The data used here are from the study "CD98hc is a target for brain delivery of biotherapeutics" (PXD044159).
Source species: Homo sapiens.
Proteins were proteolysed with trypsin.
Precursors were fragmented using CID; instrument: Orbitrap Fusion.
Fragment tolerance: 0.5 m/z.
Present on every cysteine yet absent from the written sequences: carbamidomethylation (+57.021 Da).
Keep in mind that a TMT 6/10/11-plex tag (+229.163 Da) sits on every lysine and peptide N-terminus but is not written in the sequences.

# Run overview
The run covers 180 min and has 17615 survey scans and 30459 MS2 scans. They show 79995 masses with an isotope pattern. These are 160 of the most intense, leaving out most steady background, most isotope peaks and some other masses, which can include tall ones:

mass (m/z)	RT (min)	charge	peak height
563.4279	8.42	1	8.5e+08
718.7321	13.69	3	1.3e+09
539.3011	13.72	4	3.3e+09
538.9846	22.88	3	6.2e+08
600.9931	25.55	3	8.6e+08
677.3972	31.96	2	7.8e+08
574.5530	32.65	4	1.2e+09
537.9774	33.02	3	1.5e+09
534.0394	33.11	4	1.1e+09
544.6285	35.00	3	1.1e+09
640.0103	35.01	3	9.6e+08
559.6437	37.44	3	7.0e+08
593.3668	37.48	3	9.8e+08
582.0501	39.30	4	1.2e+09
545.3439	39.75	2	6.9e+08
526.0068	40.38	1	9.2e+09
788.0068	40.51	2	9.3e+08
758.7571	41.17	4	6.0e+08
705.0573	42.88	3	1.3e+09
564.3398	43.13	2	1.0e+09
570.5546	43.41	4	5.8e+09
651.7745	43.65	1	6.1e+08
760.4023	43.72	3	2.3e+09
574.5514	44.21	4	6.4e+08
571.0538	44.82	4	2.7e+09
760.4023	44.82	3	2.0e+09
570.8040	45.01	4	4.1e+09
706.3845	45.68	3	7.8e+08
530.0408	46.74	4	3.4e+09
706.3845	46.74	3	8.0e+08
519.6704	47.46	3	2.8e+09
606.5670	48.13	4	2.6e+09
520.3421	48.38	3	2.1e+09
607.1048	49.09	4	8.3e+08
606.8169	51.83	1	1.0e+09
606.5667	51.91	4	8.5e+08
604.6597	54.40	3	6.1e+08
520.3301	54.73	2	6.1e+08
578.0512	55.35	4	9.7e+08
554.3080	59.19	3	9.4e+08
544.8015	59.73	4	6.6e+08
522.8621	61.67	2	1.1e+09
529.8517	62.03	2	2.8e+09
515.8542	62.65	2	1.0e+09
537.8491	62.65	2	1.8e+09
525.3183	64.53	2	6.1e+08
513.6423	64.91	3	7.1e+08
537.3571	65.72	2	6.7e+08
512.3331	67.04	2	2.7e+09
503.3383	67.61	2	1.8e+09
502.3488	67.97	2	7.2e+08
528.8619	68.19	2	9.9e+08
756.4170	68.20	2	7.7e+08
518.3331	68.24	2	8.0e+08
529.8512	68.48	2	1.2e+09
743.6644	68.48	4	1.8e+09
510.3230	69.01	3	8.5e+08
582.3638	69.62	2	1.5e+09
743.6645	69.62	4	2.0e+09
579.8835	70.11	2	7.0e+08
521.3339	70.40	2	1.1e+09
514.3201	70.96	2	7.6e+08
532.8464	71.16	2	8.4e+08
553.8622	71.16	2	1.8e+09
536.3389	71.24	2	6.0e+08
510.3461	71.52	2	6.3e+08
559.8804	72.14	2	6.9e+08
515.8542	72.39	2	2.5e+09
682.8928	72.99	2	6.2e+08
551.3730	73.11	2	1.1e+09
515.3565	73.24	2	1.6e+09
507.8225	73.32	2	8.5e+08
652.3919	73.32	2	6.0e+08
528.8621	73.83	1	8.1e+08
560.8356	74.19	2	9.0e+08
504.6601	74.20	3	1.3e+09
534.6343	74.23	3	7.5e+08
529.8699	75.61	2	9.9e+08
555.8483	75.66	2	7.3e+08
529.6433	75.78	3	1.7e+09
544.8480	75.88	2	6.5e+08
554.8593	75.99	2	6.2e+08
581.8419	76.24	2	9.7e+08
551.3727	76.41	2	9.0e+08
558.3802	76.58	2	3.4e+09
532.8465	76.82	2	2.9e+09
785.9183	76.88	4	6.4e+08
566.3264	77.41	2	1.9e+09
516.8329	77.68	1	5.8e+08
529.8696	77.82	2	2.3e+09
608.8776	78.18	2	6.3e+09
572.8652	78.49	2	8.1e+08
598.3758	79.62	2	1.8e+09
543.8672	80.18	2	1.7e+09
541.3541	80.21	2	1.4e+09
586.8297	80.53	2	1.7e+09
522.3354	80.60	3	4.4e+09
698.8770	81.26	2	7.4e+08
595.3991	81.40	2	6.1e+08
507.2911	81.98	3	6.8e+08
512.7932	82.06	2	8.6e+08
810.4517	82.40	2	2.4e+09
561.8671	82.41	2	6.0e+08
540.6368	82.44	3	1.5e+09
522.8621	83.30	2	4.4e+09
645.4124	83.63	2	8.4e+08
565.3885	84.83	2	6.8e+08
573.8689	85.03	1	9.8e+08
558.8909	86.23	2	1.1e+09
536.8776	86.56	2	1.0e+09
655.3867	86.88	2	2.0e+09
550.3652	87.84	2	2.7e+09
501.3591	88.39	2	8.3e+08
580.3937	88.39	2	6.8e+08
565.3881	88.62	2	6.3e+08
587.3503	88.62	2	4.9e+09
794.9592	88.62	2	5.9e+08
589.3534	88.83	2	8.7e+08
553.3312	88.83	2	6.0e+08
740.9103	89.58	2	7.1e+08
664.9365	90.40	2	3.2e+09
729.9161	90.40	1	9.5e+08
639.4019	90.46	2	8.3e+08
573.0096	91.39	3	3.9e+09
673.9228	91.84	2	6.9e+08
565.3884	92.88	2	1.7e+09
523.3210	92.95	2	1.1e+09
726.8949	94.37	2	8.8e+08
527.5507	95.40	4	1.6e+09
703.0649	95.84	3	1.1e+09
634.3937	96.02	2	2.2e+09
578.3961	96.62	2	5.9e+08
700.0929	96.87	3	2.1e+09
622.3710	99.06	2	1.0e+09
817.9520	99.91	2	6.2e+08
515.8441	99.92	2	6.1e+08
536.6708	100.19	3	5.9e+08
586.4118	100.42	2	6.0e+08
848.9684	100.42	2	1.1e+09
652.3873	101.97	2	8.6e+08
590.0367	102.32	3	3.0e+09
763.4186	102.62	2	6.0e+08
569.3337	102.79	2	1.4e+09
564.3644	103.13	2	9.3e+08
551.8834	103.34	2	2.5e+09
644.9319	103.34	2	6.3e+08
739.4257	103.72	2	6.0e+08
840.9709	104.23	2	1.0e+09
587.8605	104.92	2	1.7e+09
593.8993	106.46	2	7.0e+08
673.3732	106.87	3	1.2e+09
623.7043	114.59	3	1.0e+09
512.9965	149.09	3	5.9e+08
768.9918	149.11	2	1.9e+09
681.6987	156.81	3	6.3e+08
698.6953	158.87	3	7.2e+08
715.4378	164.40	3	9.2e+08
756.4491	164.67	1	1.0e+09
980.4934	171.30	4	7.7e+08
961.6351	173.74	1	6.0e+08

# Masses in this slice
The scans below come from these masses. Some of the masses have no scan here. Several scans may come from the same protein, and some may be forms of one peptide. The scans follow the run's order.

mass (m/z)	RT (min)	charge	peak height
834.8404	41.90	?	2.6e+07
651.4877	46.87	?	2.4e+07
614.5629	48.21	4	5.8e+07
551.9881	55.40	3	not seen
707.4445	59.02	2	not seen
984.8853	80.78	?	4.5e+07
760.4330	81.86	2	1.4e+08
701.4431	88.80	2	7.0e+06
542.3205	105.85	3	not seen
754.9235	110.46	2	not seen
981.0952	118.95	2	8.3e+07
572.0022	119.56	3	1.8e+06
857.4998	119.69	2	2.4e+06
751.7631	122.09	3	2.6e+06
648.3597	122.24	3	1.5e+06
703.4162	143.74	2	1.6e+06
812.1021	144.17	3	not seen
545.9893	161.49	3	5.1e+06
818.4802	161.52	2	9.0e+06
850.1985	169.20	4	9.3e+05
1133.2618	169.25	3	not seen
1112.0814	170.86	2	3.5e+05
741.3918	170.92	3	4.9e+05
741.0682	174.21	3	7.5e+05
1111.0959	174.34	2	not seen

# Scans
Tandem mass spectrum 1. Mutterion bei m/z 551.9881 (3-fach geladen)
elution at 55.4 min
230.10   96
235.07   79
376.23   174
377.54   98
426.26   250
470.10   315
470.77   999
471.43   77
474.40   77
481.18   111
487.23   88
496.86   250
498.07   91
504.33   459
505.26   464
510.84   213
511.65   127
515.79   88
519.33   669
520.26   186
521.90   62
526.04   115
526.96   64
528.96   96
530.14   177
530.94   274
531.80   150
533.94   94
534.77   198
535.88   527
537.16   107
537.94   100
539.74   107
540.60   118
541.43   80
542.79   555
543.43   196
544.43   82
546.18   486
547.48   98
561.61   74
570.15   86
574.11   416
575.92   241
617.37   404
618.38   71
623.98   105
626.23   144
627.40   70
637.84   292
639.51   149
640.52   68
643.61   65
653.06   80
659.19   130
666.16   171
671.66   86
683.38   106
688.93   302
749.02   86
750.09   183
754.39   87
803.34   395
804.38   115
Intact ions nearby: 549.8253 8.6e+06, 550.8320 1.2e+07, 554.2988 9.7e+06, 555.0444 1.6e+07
Labelled peaks:
376.23	y1
504.33	y2
617.37	y3
754.39	y4
426.26	y5^2
803.34	b5
519.33	b7^2
575.92	b8^2
487.23	y2-NH3
546.18	prec-H2O^3
618.38	y3 iso1
804.38	b5 iso1
Peptide call: MITNNPHLQK
Conf.: confident
Source protein: Metabotropic glycine receptor (GPR158, Q5T848)

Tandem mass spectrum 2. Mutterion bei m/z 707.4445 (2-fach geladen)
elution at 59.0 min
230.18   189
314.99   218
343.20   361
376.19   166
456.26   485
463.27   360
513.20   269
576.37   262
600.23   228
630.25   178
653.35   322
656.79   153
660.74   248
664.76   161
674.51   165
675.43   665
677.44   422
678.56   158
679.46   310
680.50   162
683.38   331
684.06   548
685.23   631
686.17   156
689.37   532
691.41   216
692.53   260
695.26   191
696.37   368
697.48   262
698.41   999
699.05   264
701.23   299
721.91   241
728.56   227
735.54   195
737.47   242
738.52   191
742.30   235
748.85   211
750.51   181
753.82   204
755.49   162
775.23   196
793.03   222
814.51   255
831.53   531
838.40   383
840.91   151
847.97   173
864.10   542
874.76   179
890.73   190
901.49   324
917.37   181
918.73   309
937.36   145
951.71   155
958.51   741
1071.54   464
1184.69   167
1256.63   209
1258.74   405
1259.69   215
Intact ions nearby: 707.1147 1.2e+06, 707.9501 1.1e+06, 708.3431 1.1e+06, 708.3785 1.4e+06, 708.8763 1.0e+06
Labelled peaks:
376.19	y1
463.27	y2
576.37	y3
677.44	y4
814.51	y5
901.49	y6
958.51	y7
1071.54	y8
343.20	b1
456.26	b2
513.20	b3
600.23	b4
737.47	b5
838.40	b6
698.41	prec-H2O^2
678.56	y4 iso1
Peptide call: LIGSHTISK
Conf.: confident
Source protein: E3 ubiquitin-protein ligase UBR4 (UBR4, Q5T4S7)

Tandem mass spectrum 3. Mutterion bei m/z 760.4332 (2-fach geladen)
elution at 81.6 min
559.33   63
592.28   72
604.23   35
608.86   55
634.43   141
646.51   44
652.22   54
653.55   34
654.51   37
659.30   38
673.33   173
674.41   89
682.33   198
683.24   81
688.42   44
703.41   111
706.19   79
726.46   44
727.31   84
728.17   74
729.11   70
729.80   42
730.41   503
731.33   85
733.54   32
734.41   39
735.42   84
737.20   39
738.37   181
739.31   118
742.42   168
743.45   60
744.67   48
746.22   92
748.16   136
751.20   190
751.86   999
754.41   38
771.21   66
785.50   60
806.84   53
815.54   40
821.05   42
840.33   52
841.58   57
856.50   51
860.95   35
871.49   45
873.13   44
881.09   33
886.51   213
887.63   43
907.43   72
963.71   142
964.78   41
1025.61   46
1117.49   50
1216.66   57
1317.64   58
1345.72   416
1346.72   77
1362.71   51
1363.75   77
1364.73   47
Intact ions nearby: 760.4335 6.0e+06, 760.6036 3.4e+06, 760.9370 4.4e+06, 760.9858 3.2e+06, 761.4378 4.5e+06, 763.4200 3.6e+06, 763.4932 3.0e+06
Labelled peaks:
886.51	y8
634.43	b3
1216.66	b9
1345.72	b10
673.33	b10^2
1025.61	y9-NH3
785.50	b5-NH3
856.50	b6-NH3
703.41	a4
751.86	prec-H2O^2
887.63	y8 iso1
1346.72	b10 iso1
Peptide call: TFRPAAMLVER
Conf.: fairly confident
Source protein: Laminin subunit beta-2 (LAMB2, P55268) (or a close relative)

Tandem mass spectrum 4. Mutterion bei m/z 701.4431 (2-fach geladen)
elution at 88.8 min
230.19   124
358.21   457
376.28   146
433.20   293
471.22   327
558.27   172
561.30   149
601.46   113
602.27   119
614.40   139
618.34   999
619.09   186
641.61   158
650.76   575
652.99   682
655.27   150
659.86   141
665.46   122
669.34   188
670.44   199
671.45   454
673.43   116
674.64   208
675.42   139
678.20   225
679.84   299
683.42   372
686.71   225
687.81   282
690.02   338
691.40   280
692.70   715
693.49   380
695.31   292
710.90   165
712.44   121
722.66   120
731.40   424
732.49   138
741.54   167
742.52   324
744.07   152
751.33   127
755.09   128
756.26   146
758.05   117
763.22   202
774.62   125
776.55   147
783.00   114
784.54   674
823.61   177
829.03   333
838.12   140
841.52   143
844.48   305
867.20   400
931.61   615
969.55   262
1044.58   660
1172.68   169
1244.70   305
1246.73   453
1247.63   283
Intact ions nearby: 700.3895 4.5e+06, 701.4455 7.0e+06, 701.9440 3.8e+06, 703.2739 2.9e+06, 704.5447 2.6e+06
Labelled peaks:
376.28	y1
433.20	y2
561.30	y3
618.34	y4
731.40	y5
844.48	y6
931.61	y7
1044.58	y8
358.21	b1
471.22	b2
558.27	b3
671.45	b4
784.54	b5
841.52	b6
969.55	b7
692.70	prec-H2O^2
732.49	y5 iso1
Peptide call: QISLIGQGK
Conf.: confident
Source protein: Metabotropic glycine receptor (GPR158, Q5T848)

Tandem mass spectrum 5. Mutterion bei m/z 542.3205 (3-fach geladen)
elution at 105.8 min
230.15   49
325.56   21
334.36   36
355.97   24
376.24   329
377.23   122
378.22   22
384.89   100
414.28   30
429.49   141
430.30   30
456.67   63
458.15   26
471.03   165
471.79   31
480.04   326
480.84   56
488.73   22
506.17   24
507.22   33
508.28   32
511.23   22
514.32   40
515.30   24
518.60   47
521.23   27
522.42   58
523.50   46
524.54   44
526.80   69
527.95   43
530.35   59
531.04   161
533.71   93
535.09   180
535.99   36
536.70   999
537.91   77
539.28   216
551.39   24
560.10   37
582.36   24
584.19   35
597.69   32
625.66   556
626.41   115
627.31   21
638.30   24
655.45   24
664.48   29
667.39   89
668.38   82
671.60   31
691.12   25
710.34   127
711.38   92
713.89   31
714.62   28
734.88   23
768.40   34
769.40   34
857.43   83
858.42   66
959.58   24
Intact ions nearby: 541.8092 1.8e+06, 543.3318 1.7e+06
Labelled peaks:
376.24	y1
539.28	y2
667.39	y3
768.40	y4
384.89	y4^2
414.28	b2
511.23	b3
582.36	b4
710.34	b6
857.43	b7
429.49	b7^2
480.04	b8^2
625.66	b10^2
521.23	y2-H2O
536.70	prec-H2O^3
Peptide call: AIPAGAFTQYK
Conf.: confident
Source protein: Slit homolog 3 protein (SLIT3, O75094)

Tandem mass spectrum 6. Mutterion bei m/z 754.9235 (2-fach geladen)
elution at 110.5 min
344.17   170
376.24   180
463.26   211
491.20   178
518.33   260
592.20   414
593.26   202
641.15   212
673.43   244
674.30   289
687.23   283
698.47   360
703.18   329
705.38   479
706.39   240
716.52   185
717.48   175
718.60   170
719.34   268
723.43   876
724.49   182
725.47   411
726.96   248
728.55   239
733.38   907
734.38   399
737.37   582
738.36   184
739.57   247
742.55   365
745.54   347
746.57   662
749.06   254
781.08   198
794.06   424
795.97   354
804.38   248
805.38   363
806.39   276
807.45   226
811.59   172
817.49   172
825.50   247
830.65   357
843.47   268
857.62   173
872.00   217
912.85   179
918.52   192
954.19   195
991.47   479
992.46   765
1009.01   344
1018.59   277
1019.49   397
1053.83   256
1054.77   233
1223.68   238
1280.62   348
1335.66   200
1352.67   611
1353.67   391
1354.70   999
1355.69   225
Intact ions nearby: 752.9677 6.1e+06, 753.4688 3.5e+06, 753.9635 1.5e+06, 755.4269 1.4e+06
Labelled peaks:
518.33	y4
703.18	y6
804.38	y7
1018.59	y9
344.17	b2
491.20	b3
592.20	b4
705.38	b5
991.47	b8
687.23	b5-H2O
463.26	a3
745.54	prec-H2O^2
593.26	b4 iso1
706.39	b5 iso1
Peptide call: GGFTITGQPVFR
Conf.: confident
Source protein: Isoform 7 of Sodium/calcium exchanger 1 (SLC8A1, P32418-3) (or a close relative)

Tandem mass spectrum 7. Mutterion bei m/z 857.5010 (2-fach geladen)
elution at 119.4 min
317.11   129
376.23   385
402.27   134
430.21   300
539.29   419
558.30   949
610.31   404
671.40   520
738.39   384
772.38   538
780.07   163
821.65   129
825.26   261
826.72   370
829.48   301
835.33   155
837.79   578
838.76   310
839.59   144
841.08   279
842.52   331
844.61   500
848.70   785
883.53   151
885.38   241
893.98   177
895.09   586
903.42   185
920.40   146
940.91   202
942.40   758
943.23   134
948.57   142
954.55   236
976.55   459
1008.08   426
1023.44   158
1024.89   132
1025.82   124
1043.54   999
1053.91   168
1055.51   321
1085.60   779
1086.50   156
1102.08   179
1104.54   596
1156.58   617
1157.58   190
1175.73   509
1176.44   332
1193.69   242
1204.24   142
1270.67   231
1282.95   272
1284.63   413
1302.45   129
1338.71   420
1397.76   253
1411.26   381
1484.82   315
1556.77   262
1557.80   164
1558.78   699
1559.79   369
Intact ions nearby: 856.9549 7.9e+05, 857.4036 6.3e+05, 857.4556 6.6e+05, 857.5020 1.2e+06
Labelled peaks:
376.23	y1
539.29	y2
610.31	y3
738.39	y4
885.38	y5
942.40	y6
1043.54	y7
1156.58	y8
1284.63	y9
1397.76	y10
317.11	b1
430.21	b2
558.30	b3
671.40	b4
772.38	b5
829.48	b6
976.55	b7
1104.54	b8
1175.73	b9
1338.71	b10
402.27	a2
948.57	a7
848.70	prec-H2O^2
943.23	y6 iso1
Peptide call: SLQLTGFQAYK
Conf.: confident
Source protein: Vacuolar protein sorting-associated protein 11 homolog (VPS11, Q9H270)

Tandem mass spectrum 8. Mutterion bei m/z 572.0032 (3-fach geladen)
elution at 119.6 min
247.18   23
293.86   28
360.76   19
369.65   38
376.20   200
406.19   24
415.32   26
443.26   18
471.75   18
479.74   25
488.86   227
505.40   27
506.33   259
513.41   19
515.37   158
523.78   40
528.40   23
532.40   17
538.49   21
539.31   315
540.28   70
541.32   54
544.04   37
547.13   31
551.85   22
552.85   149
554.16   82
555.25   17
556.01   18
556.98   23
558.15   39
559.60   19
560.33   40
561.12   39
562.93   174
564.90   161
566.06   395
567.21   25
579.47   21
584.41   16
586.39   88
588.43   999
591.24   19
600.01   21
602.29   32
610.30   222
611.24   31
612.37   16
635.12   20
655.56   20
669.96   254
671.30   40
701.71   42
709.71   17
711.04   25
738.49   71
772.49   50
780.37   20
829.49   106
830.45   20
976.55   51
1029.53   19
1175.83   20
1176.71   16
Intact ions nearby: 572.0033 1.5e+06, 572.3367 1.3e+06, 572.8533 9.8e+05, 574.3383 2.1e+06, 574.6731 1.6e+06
The same neutral mass as scan 7, in a different charge state and at about the same time. The peaks in common include that scan's b4, b5, b6, b7, y1, y2, y3 and y4.
Labelled peaks:
376.20	y1
539.31	y2
610.30	y3
738.49	y4
671.30	b4
772.49	b5
829.49	b6
415.32	b6^2
976.55	b7
488.86	b7^2
552.85	b8^2
588.43	b9^2
669.96	b10^2
406.19	b6-H2O^2
479.74	b7-H2O^2
566.06	prec-H2O^3
611.24	y3 iso1
830.45	b6 iso1
Peptide call: SLQLTGFQAYK
Conf.: confident
Source protein: Vacuolar protein sorting-associated protein 11 homolog (VPS11, Q9H270)

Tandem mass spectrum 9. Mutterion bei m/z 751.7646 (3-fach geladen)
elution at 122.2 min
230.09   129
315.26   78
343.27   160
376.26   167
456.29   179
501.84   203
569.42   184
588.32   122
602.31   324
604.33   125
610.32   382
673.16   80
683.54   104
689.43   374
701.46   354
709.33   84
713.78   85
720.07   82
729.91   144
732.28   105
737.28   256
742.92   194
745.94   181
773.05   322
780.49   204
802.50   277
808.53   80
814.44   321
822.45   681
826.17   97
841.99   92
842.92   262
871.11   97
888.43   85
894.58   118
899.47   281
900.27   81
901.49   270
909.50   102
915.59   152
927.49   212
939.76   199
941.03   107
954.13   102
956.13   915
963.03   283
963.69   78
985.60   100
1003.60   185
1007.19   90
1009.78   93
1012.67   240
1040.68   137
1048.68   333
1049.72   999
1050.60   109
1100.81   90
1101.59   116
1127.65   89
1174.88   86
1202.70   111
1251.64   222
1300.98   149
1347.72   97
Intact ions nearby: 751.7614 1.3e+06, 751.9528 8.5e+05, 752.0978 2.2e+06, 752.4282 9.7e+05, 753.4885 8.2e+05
Labelled peaks:
610.32	y6
709.33	y7
780.49	y8
909.50	y9
1251.64	y12
842.92	y15^2
899.47	y16^2
956.13	y17^2
343.27	b1
456.29	b2
569.42	b3
732.28	b4
501.84	b6^2
673.16	b9^2
737.28	b10^2
773.05	b11^2
822.45	b12^2
871.11	b13^2
927.49	b14^2
963.03	b15^2
985.60	b6-NH3
954.13	b15-H2O^2
315.26	a1
745.94	prec-H2O^3
Peptide call: ILIYNRPNMEAVPLAPGR
Conf.: confident
Source protein: Acyl-CoA synthetase short-chain family member 3, mitochondrial (ACSS3, Q9H6R3)

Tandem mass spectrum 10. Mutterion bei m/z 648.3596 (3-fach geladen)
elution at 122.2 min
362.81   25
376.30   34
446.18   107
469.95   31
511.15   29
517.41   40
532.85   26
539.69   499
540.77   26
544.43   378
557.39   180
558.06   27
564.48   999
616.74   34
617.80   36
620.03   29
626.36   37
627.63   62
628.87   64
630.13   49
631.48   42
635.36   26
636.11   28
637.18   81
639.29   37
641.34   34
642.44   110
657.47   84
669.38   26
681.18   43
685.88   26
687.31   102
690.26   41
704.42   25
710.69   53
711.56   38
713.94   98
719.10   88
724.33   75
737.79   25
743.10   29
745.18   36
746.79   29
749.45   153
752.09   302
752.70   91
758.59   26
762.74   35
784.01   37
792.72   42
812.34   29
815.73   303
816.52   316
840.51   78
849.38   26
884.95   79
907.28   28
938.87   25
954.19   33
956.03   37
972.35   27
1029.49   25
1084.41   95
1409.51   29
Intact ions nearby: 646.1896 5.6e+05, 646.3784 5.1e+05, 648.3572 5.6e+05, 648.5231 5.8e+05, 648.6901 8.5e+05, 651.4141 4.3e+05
Labelled peaks:
446.18	y4
517.41	y5
815.73	y8
812.34	b8
972.35	b9
1029.49	b10
564.48	b11^2
628.87	b12^2
657.47	b13^2
713.94	b14^2
749.45	b15^2
849.38	b17^2
884.95	b18^2
669.38	y7-H2O
557.39	y11-H2O^2
687.31	y7 or y15^2
642.44	prec-H2O^3
Peptide call: ALGVGGAGCGVQGLASLAR
Conf.: confident
Source protein: F-box only protein 41 (FBXO41, Q8TF61)

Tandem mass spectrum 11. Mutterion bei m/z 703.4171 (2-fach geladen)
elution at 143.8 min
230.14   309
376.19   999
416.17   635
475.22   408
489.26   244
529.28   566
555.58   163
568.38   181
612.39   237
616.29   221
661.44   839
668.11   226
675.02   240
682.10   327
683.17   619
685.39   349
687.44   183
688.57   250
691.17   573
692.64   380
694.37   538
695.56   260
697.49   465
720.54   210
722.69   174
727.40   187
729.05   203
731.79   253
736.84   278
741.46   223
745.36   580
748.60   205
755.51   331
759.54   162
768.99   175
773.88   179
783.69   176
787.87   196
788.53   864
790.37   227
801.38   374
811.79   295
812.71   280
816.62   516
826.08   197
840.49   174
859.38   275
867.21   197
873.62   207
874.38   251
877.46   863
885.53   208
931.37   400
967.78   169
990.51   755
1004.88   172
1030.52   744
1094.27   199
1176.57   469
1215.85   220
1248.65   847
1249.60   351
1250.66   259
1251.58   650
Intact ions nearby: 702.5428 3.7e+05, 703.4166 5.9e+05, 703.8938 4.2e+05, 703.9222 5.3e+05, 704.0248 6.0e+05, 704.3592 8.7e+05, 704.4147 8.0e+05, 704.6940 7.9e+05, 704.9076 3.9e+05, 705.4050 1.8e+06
Labelled peaks:
376.19	y1
475.22	y2
661.44	y3
790.37	y4
877.46	y5
990.51	y6
416.17	b1
529.28	b2
616.29	b3
745.36	b4
931.37	b5
1030.52	b6
859.38	y5-H2O
727.40	b4-H2O
694.37	prec-H2O^2
Peptide call: WLSEWVK
Conf.: confident
Source protein: Slit homolog 3 protein (SLIT3, O75094)

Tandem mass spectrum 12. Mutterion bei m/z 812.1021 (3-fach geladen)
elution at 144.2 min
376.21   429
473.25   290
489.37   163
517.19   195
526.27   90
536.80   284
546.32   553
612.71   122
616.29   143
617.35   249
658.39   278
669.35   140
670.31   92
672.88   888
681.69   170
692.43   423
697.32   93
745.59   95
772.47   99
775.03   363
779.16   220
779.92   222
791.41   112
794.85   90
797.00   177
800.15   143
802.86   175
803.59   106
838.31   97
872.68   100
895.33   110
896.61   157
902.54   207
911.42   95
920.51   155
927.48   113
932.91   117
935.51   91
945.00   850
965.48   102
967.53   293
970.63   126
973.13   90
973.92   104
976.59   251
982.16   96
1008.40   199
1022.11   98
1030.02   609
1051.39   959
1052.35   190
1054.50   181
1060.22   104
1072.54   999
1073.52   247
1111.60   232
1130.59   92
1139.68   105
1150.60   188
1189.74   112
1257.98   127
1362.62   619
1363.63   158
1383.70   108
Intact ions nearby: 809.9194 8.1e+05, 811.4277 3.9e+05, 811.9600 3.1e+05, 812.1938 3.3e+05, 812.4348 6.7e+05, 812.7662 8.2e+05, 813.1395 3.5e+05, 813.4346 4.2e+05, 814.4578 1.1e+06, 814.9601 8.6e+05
Labelled peaks:
376.21	y1
489.37	y2
546.32	y3
617.35	y4
1072.54	y8
536.80	y8^2
1383.70	y11
692.43	y11^2
920.51	b6
1051.39	b7
1362.62	b10
681.69	b10^2
794.85	b12^2
945.00	b15^2
973.92	b16^2
1030.02	b17^2
616.29	b9-H2O^2
672.88	b10-H2O^2
1052.35	b7 iso1
1073.52	y8 iso1
1363.63	b10 iso1
Peptide call: WSNMATMPTLPETQAGIK
Conf.: fairly confident
Source protein: RalA-binding protein 1 (RALBP1, Q15311)

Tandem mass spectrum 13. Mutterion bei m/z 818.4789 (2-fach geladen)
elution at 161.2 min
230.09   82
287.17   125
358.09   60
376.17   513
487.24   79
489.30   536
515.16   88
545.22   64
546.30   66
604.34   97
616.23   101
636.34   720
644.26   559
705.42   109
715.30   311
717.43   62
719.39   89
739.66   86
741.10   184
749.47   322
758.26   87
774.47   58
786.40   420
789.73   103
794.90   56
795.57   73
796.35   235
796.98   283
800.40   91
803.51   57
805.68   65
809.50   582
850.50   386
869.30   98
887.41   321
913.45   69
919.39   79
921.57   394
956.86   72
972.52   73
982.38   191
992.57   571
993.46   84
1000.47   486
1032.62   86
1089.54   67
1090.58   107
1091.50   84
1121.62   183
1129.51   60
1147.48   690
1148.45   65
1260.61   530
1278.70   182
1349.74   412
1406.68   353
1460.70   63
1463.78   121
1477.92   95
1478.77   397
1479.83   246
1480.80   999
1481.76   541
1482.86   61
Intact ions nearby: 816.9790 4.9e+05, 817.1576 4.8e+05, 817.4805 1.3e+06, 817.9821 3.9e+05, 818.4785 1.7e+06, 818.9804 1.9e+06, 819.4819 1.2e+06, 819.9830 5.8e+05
Labelled peaks:
376.17	y1
489.30	y2
636.34	y3
749.47	y4
850.50	y5
921.57	y6
992.57	y7
1121.62	y8
1349.74	y10
287.17	b1
515.16	b3
644.26	b4
715.30	b5
786.40	b6
887.41	b7
1000.47	b8
1147.48	b9
1260.61	b10
869.30	b7-H2O
982.38	b8-H2O
1129.51	b9-H2O
487.24	a3
616.23	a4
972.52	a8
809.50	prec-H2O^2
993.46	y7 iso1
1148.45	b9 iso1
Peptide call: GPMEAATLFLK
Conf.: confident
Source protein: Antiviral innate immune response receptor RIG-I (RIGI, O95786)

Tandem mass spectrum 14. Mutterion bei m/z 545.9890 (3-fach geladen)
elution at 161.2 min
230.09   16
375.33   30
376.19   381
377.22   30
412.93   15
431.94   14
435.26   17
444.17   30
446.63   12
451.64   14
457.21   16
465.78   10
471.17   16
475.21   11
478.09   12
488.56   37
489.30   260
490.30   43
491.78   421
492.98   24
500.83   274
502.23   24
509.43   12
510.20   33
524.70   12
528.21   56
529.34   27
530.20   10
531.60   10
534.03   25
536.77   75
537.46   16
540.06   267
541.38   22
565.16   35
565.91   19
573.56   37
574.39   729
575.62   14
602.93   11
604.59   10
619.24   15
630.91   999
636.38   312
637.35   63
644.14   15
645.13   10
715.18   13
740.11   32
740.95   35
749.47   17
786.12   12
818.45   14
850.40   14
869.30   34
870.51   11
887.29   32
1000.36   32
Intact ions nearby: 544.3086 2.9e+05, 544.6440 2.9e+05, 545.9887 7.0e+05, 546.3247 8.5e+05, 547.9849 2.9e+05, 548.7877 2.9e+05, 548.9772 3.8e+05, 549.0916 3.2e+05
The same neutral mass as scan 13, in a different charge state and at about the same time. Shared peaks include that scan's b7, b8, y1, y2 and y3.
Labelled peaks:
376.19	y1
489.30	y2
636.38	y3
375.33	y4^2
887.29	b7
444.17	b7^2
1000.36	b8
500.83	b8^2
574.39	b9^2
630.91	b10^2
869.30	b7-H2O
491.78	b8-H2O^2
540.06	prec-H2O^3
377.22	y1 iso1
490.30	y2 iso1
637.35	y3 iso1
Peptide call: GPMEAATLFLK
Conf.: confident
Source protein: Antiviral innate immune response receptor RIG-I (RIGI, O95786)

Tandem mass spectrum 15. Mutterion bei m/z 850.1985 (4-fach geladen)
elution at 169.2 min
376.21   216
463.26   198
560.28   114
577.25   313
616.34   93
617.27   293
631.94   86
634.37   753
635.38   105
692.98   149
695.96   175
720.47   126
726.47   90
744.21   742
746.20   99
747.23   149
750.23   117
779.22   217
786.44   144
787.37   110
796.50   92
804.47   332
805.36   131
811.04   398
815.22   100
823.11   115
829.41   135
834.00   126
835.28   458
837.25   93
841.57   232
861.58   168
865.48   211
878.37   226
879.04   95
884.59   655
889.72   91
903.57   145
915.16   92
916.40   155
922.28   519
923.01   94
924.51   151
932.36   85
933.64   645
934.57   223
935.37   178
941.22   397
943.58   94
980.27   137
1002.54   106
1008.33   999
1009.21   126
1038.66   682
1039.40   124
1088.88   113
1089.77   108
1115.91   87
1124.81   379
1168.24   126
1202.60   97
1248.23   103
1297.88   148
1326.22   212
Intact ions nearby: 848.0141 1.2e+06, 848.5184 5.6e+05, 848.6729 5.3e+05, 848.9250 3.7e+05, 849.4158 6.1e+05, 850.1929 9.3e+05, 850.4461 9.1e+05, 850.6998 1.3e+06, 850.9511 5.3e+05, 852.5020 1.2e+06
Labelled peaks:
376.21	y1
463.26	y2
577.25	y3
634.37	y4
804.47	y6
903.57	y7
631.94	b8^2
695.96	b9^2
861.58	b12^2
933.64	b14^2
1038.66	b16^2
1124.81	b18^2
1168.24	b19^2
1248.23	b20^2
1297.88	b21^2
1326.22	b22^2
560.28	y3-NH3
616.34	y4-H2O
617.27	y4-NH3
786.44	y6-H2O
924.51	b14-H2O^2
889.72	y16^2 or b13^2
635.38	y4 iso1
805.36	y6 iso1
Peptide call: VPVLDHWWQTETGSPITASCVGLGNSK
Conf.: confident
Source protein: Acyl-CoA synthetase short-chain family member 3, mitochondrial (ACSS3, Q9H6R3)

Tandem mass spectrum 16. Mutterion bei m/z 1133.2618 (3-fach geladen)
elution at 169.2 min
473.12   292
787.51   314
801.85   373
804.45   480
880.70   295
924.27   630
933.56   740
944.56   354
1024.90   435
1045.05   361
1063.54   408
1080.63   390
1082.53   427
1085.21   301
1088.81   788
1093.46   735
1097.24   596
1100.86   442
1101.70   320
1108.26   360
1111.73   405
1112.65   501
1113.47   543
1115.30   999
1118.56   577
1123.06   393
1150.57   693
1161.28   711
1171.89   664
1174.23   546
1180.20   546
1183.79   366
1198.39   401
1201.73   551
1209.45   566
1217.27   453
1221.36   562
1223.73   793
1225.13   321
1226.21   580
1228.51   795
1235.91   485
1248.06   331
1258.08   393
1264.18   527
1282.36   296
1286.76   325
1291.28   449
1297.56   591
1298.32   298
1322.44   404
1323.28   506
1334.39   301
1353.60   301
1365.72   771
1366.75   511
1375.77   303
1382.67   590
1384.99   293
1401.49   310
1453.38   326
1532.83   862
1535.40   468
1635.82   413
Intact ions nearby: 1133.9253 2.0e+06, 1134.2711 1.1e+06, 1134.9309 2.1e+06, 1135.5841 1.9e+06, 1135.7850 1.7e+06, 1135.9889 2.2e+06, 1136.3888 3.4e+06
The same neutral mass as scan 15, at another charge and at about the same time. The peaks in common include scan 15's b14^2, b20^2, b21^2 and y6.
Labelled peaks:
804.45	y6
1063.54	y8
1150.57	y9
1532.83	y13
1323.28	y22^2
1535.40	y26^2
933.56	b14^2
1248.06	b20^2
1297.56	b21^2
1382.67	b23^2
880.70	y16-H2O^2 or b13-H2O^2
Peptide call: VPVLDHWWQTETGSPITASCVGLGNSK
Conf.: fairly confident
Source protein: Acyl-CoA synthetase short-chain family member 3, mitochondrial (ACSS3, Q9H6R3)

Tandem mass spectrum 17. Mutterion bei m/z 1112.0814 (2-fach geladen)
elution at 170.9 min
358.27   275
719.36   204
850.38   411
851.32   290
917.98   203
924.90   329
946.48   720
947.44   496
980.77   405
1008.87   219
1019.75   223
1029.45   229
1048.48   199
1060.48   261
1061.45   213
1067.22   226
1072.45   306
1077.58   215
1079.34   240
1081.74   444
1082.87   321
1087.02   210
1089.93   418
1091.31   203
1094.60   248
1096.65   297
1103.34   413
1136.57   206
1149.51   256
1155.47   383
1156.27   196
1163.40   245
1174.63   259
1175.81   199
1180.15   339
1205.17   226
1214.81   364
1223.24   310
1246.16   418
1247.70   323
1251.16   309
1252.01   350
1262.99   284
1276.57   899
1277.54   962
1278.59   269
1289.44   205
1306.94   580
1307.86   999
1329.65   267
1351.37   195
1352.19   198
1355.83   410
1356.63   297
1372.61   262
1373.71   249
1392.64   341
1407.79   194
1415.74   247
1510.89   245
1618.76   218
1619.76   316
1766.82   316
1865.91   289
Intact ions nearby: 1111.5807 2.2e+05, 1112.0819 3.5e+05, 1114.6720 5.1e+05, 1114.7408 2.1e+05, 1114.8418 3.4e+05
Labelled peaks:
850.38	y7
1048.48	y9
1277.54	y12
1392.64	y13
1619.76	y15
1766.82	y16
1865.91	y17
358.27	b1
946.48	b6
1373.71	b11
1103.34	prec-H2O^2
851.32	y7 iso1
947.44	b6 iso1
1278.59	y12 iso1
Peptide call: QVFNLDN[Deamidated]GGPTPGLNFFR
Conf.: tentative
Could also be: QVFN[Deamidated]LDNGGPTPGLNFFR - doubtful; QVFNLDNGGPTPGLNFFR via the M+1 peak - doubtful
Source protein: Diacylglycerol kinase gamma (DGKG, P49619), if the peptide is right

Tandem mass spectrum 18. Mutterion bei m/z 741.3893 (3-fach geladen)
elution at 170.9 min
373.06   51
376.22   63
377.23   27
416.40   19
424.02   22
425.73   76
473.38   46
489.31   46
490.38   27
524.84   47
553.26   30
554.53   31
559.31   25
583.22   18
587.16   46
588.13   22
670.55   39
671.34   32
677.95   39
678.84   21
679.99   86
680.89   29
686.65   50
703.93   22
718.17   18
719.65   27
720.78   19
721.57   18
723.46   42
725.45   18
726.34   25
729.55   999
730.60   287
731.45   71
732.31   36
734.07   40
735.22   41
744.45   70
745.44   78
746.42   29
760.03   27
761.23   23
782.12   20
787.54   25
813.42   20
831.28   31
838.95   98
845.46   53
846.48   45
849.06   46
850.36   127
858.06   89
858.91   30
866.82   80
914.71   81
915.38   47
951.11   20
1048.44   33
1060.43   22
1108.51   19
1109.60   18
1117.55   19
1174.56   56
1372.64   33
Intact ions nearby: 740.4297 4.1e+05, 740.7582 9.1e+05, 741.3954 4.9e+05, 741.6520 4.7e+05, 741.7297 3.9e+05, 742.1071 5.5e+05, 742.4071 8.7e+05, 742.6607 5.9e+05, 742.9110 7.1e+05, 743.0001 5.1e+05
Labelled peaks:
850.36	y7
1048.44	y9
524.84	y9^2
553.26	y10^2
1060.43	b7
1117.55	b8
1174.56	b9
1372.64	b11
951.11	b16^2
813.42	b5-H2O
Peptide call: QVFNLDNGGPTPGLNFFR
Conf.: fairly confident
Source protein: Diacylglycerol kinase gamma (DGKG, P49619)

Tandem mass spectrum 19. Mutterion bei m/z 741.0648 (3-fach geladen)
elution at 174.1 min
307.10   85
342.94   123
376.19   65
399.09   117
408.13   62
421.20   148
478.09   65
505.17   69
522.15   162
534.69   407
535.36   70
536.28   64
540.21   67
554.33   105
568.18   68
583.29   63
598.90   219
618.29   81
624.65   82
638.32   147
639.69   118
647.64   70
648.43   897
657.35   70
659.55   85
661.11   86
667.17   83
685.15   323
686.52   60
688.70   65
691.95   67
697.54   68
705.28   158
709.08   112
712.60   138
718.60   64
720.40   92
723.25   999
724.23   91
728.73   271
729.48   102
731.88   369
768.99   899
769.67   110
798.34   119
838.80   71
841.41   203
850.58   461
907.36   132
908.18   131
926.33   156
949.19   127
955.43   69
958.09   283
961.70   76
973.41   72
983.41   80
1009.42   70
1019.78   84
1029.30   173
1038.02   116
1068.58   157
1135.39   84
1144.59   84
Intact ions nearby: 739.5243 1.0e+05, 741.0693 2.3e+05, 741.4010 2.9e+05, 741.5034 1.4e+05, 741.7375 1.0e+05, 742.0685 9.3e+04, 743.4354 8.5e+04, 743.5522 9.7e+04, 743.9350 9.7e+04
Labelled peaks:
307.10	y2
408.13	y3
522.15	y4
685.15	y5
798.34	y6
926.33	y7
657.35	b4
955.43	b7
1068.58	b8
534.69	b8^2
598.90	b9^2
648.43	b10^2
712.60	b11^2
768.99	b12^2
850.58	b13^2
907.36	b14^2
958.09	b15^2
1038.02	b16^2
505.17	y4-NH3
667.17	y5-H2O
568.18	y9-H2O^2
949.19	b15-H2O^2
841.41	b6 or b13-H2O^2
Peptide call: SVLQAINLQVQIYNTCQ
Conf.: confident
Source protein: Laminin subunit beta-2 (LAMB2, P55268)

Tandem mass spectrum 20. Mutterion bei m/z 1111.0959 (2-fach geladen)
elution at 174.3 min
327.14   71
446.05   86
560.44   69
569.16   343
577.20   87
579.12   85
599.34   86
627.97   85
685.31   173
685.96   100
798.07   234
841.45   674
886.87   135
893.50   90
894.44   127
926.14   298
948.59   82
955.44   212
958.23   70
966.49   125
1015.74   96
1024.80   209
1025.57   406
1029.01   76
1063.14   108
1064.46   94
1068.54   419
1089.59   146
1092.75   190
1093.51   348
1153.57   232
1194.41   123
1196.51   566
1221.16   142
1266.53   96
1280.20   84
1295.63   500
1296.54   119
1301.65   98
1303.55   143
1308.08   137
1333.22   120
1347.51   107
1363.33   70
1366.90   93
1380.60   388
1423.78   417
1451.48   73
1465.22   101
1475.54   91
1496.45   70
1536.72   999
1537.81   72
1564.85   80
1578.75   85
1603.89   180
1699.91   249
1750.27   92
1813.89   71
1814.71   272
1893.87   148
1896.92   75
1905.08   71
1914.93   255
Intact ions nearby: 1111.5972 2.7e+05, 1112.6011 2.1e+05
Same neutral mass as scan 19, at another charge and at about the same time. Recurring here: that scan's b7, b8, y5, y6 and y7.
Labelled peaks:
685.31	y5
798.07	y6
926.14	y7
1025.57	y8
1153.57	y9
1266.53	y10
1380.60	y11
1564.85	y13
1905.08	y16
841.45	b6
955.44	b7
1068.54	b8
1196.51	b9
1295.63	b10
1423.78	b11
1536.72	b12
1699.91	b13
1813.89	b14
1914.93	b15
1363.33	y11-NH3
1475.54	y12-H2O
1896.92	b15-H2O
1296.54	b10 iso1
1537.81	b12 iso1
Peptide call: SVLQAINLQVQIYNTCQ
Conf.: confident
Source protein: Laminin subunit beta-2 (LAMB2, P55268)

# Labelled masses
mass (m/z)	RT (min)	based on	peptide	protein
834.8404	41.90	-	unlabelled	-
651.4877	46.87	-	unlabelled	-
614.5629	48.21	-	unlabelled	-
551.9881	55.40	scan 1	MITNNPHLQK	GPR158
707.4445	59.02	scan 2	LIGSHTISK	UBR4
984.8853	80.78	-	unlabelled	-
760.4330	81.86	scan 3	TFRPAAMLVER	LAMB2 (or a close relative)
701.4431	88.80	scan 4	QISLIGQGK	GPR158
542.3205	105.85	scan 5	AIPAGAFTQYK	SLIT3
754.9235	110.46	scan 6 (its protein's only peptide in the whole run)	GGFTITGQPVFR	SLC8A1 (or a close relative) (rests on one peptide)
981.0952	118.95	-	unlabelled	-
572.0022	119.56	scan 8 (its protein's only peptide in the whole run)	SLQLTGFQAYK	VPS11 (rests on one peptide)
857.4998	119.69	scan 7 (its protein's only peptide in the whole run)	SLQLTGFQAYK	VPS11 (rests on one peptide)
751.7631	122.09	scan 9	ILIYNRPNMEAVPLAPGR	ACSS3
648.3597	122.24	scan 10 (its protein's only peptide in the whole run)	ALGVGGAGCGVQGLASLAR	FBXO41 (rests on one peptide)
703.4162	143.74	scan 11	WLSEWVK	SLIT3
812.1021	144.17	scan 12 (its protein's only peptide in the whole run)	WSNMATMPTLPETQAGIK	RALBP1 (rests on one peptide)
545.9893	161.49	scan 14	GPMEAATLFLK	RIGI
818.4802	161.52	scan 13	GPMEAATLFLK	RIGI
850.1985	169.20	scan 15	VPVLDHWWQTETGSPITASCVGLGNSK	ACSS3
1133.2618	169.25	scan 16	VPVLDHWWQTETGSPITASCVGLGNSK	ACSS3
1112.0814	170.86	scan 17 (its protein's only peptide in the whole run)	QVFNLDN[Deamidated]GGPTPGLNFFR (only a guess)	DGKG, if the peptide is right (rests on one peptide)
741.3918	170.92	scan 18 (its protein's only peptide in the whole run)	QVFNLDNGGPTPGLNFFR	DGKG (rests on one peptide)
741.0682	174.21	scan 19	SVLQAINLQVQIYNTCQ	LAMB2
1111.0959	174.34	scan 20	SVLQAINLQVQIYNTCQ	LAMB2

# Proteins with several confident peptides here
- Scans 1 and 4: 2 peptides of Metabotropic glycine receptor (GPR158, Q5T848). These scans cover residues 555-563 and 733-742 of its 1215 residues.
- Scans 3, 19 and 20: 2 peptides of Laminin subunit beta-2 (LAMB2, P55268). These scans cover residues 154-164 and 1782-1798 of its 1798 residues. 1 of the peptides could also come from a close relative.
- Scans 5 and 11: 2 peptides of Slit homolog 3 protein (SLIT3, O75094). These scans cover residues 321-331 and 867-873 of its 1523 residues.
- Scans 9, 15 and 16: 2 peptides of Acyl-CoA synthetase short-chain family member 3, mitochondrial (ACSS3, Q9H6R3). These scans cover residues 252-269 and 442-468 of its 686 residues.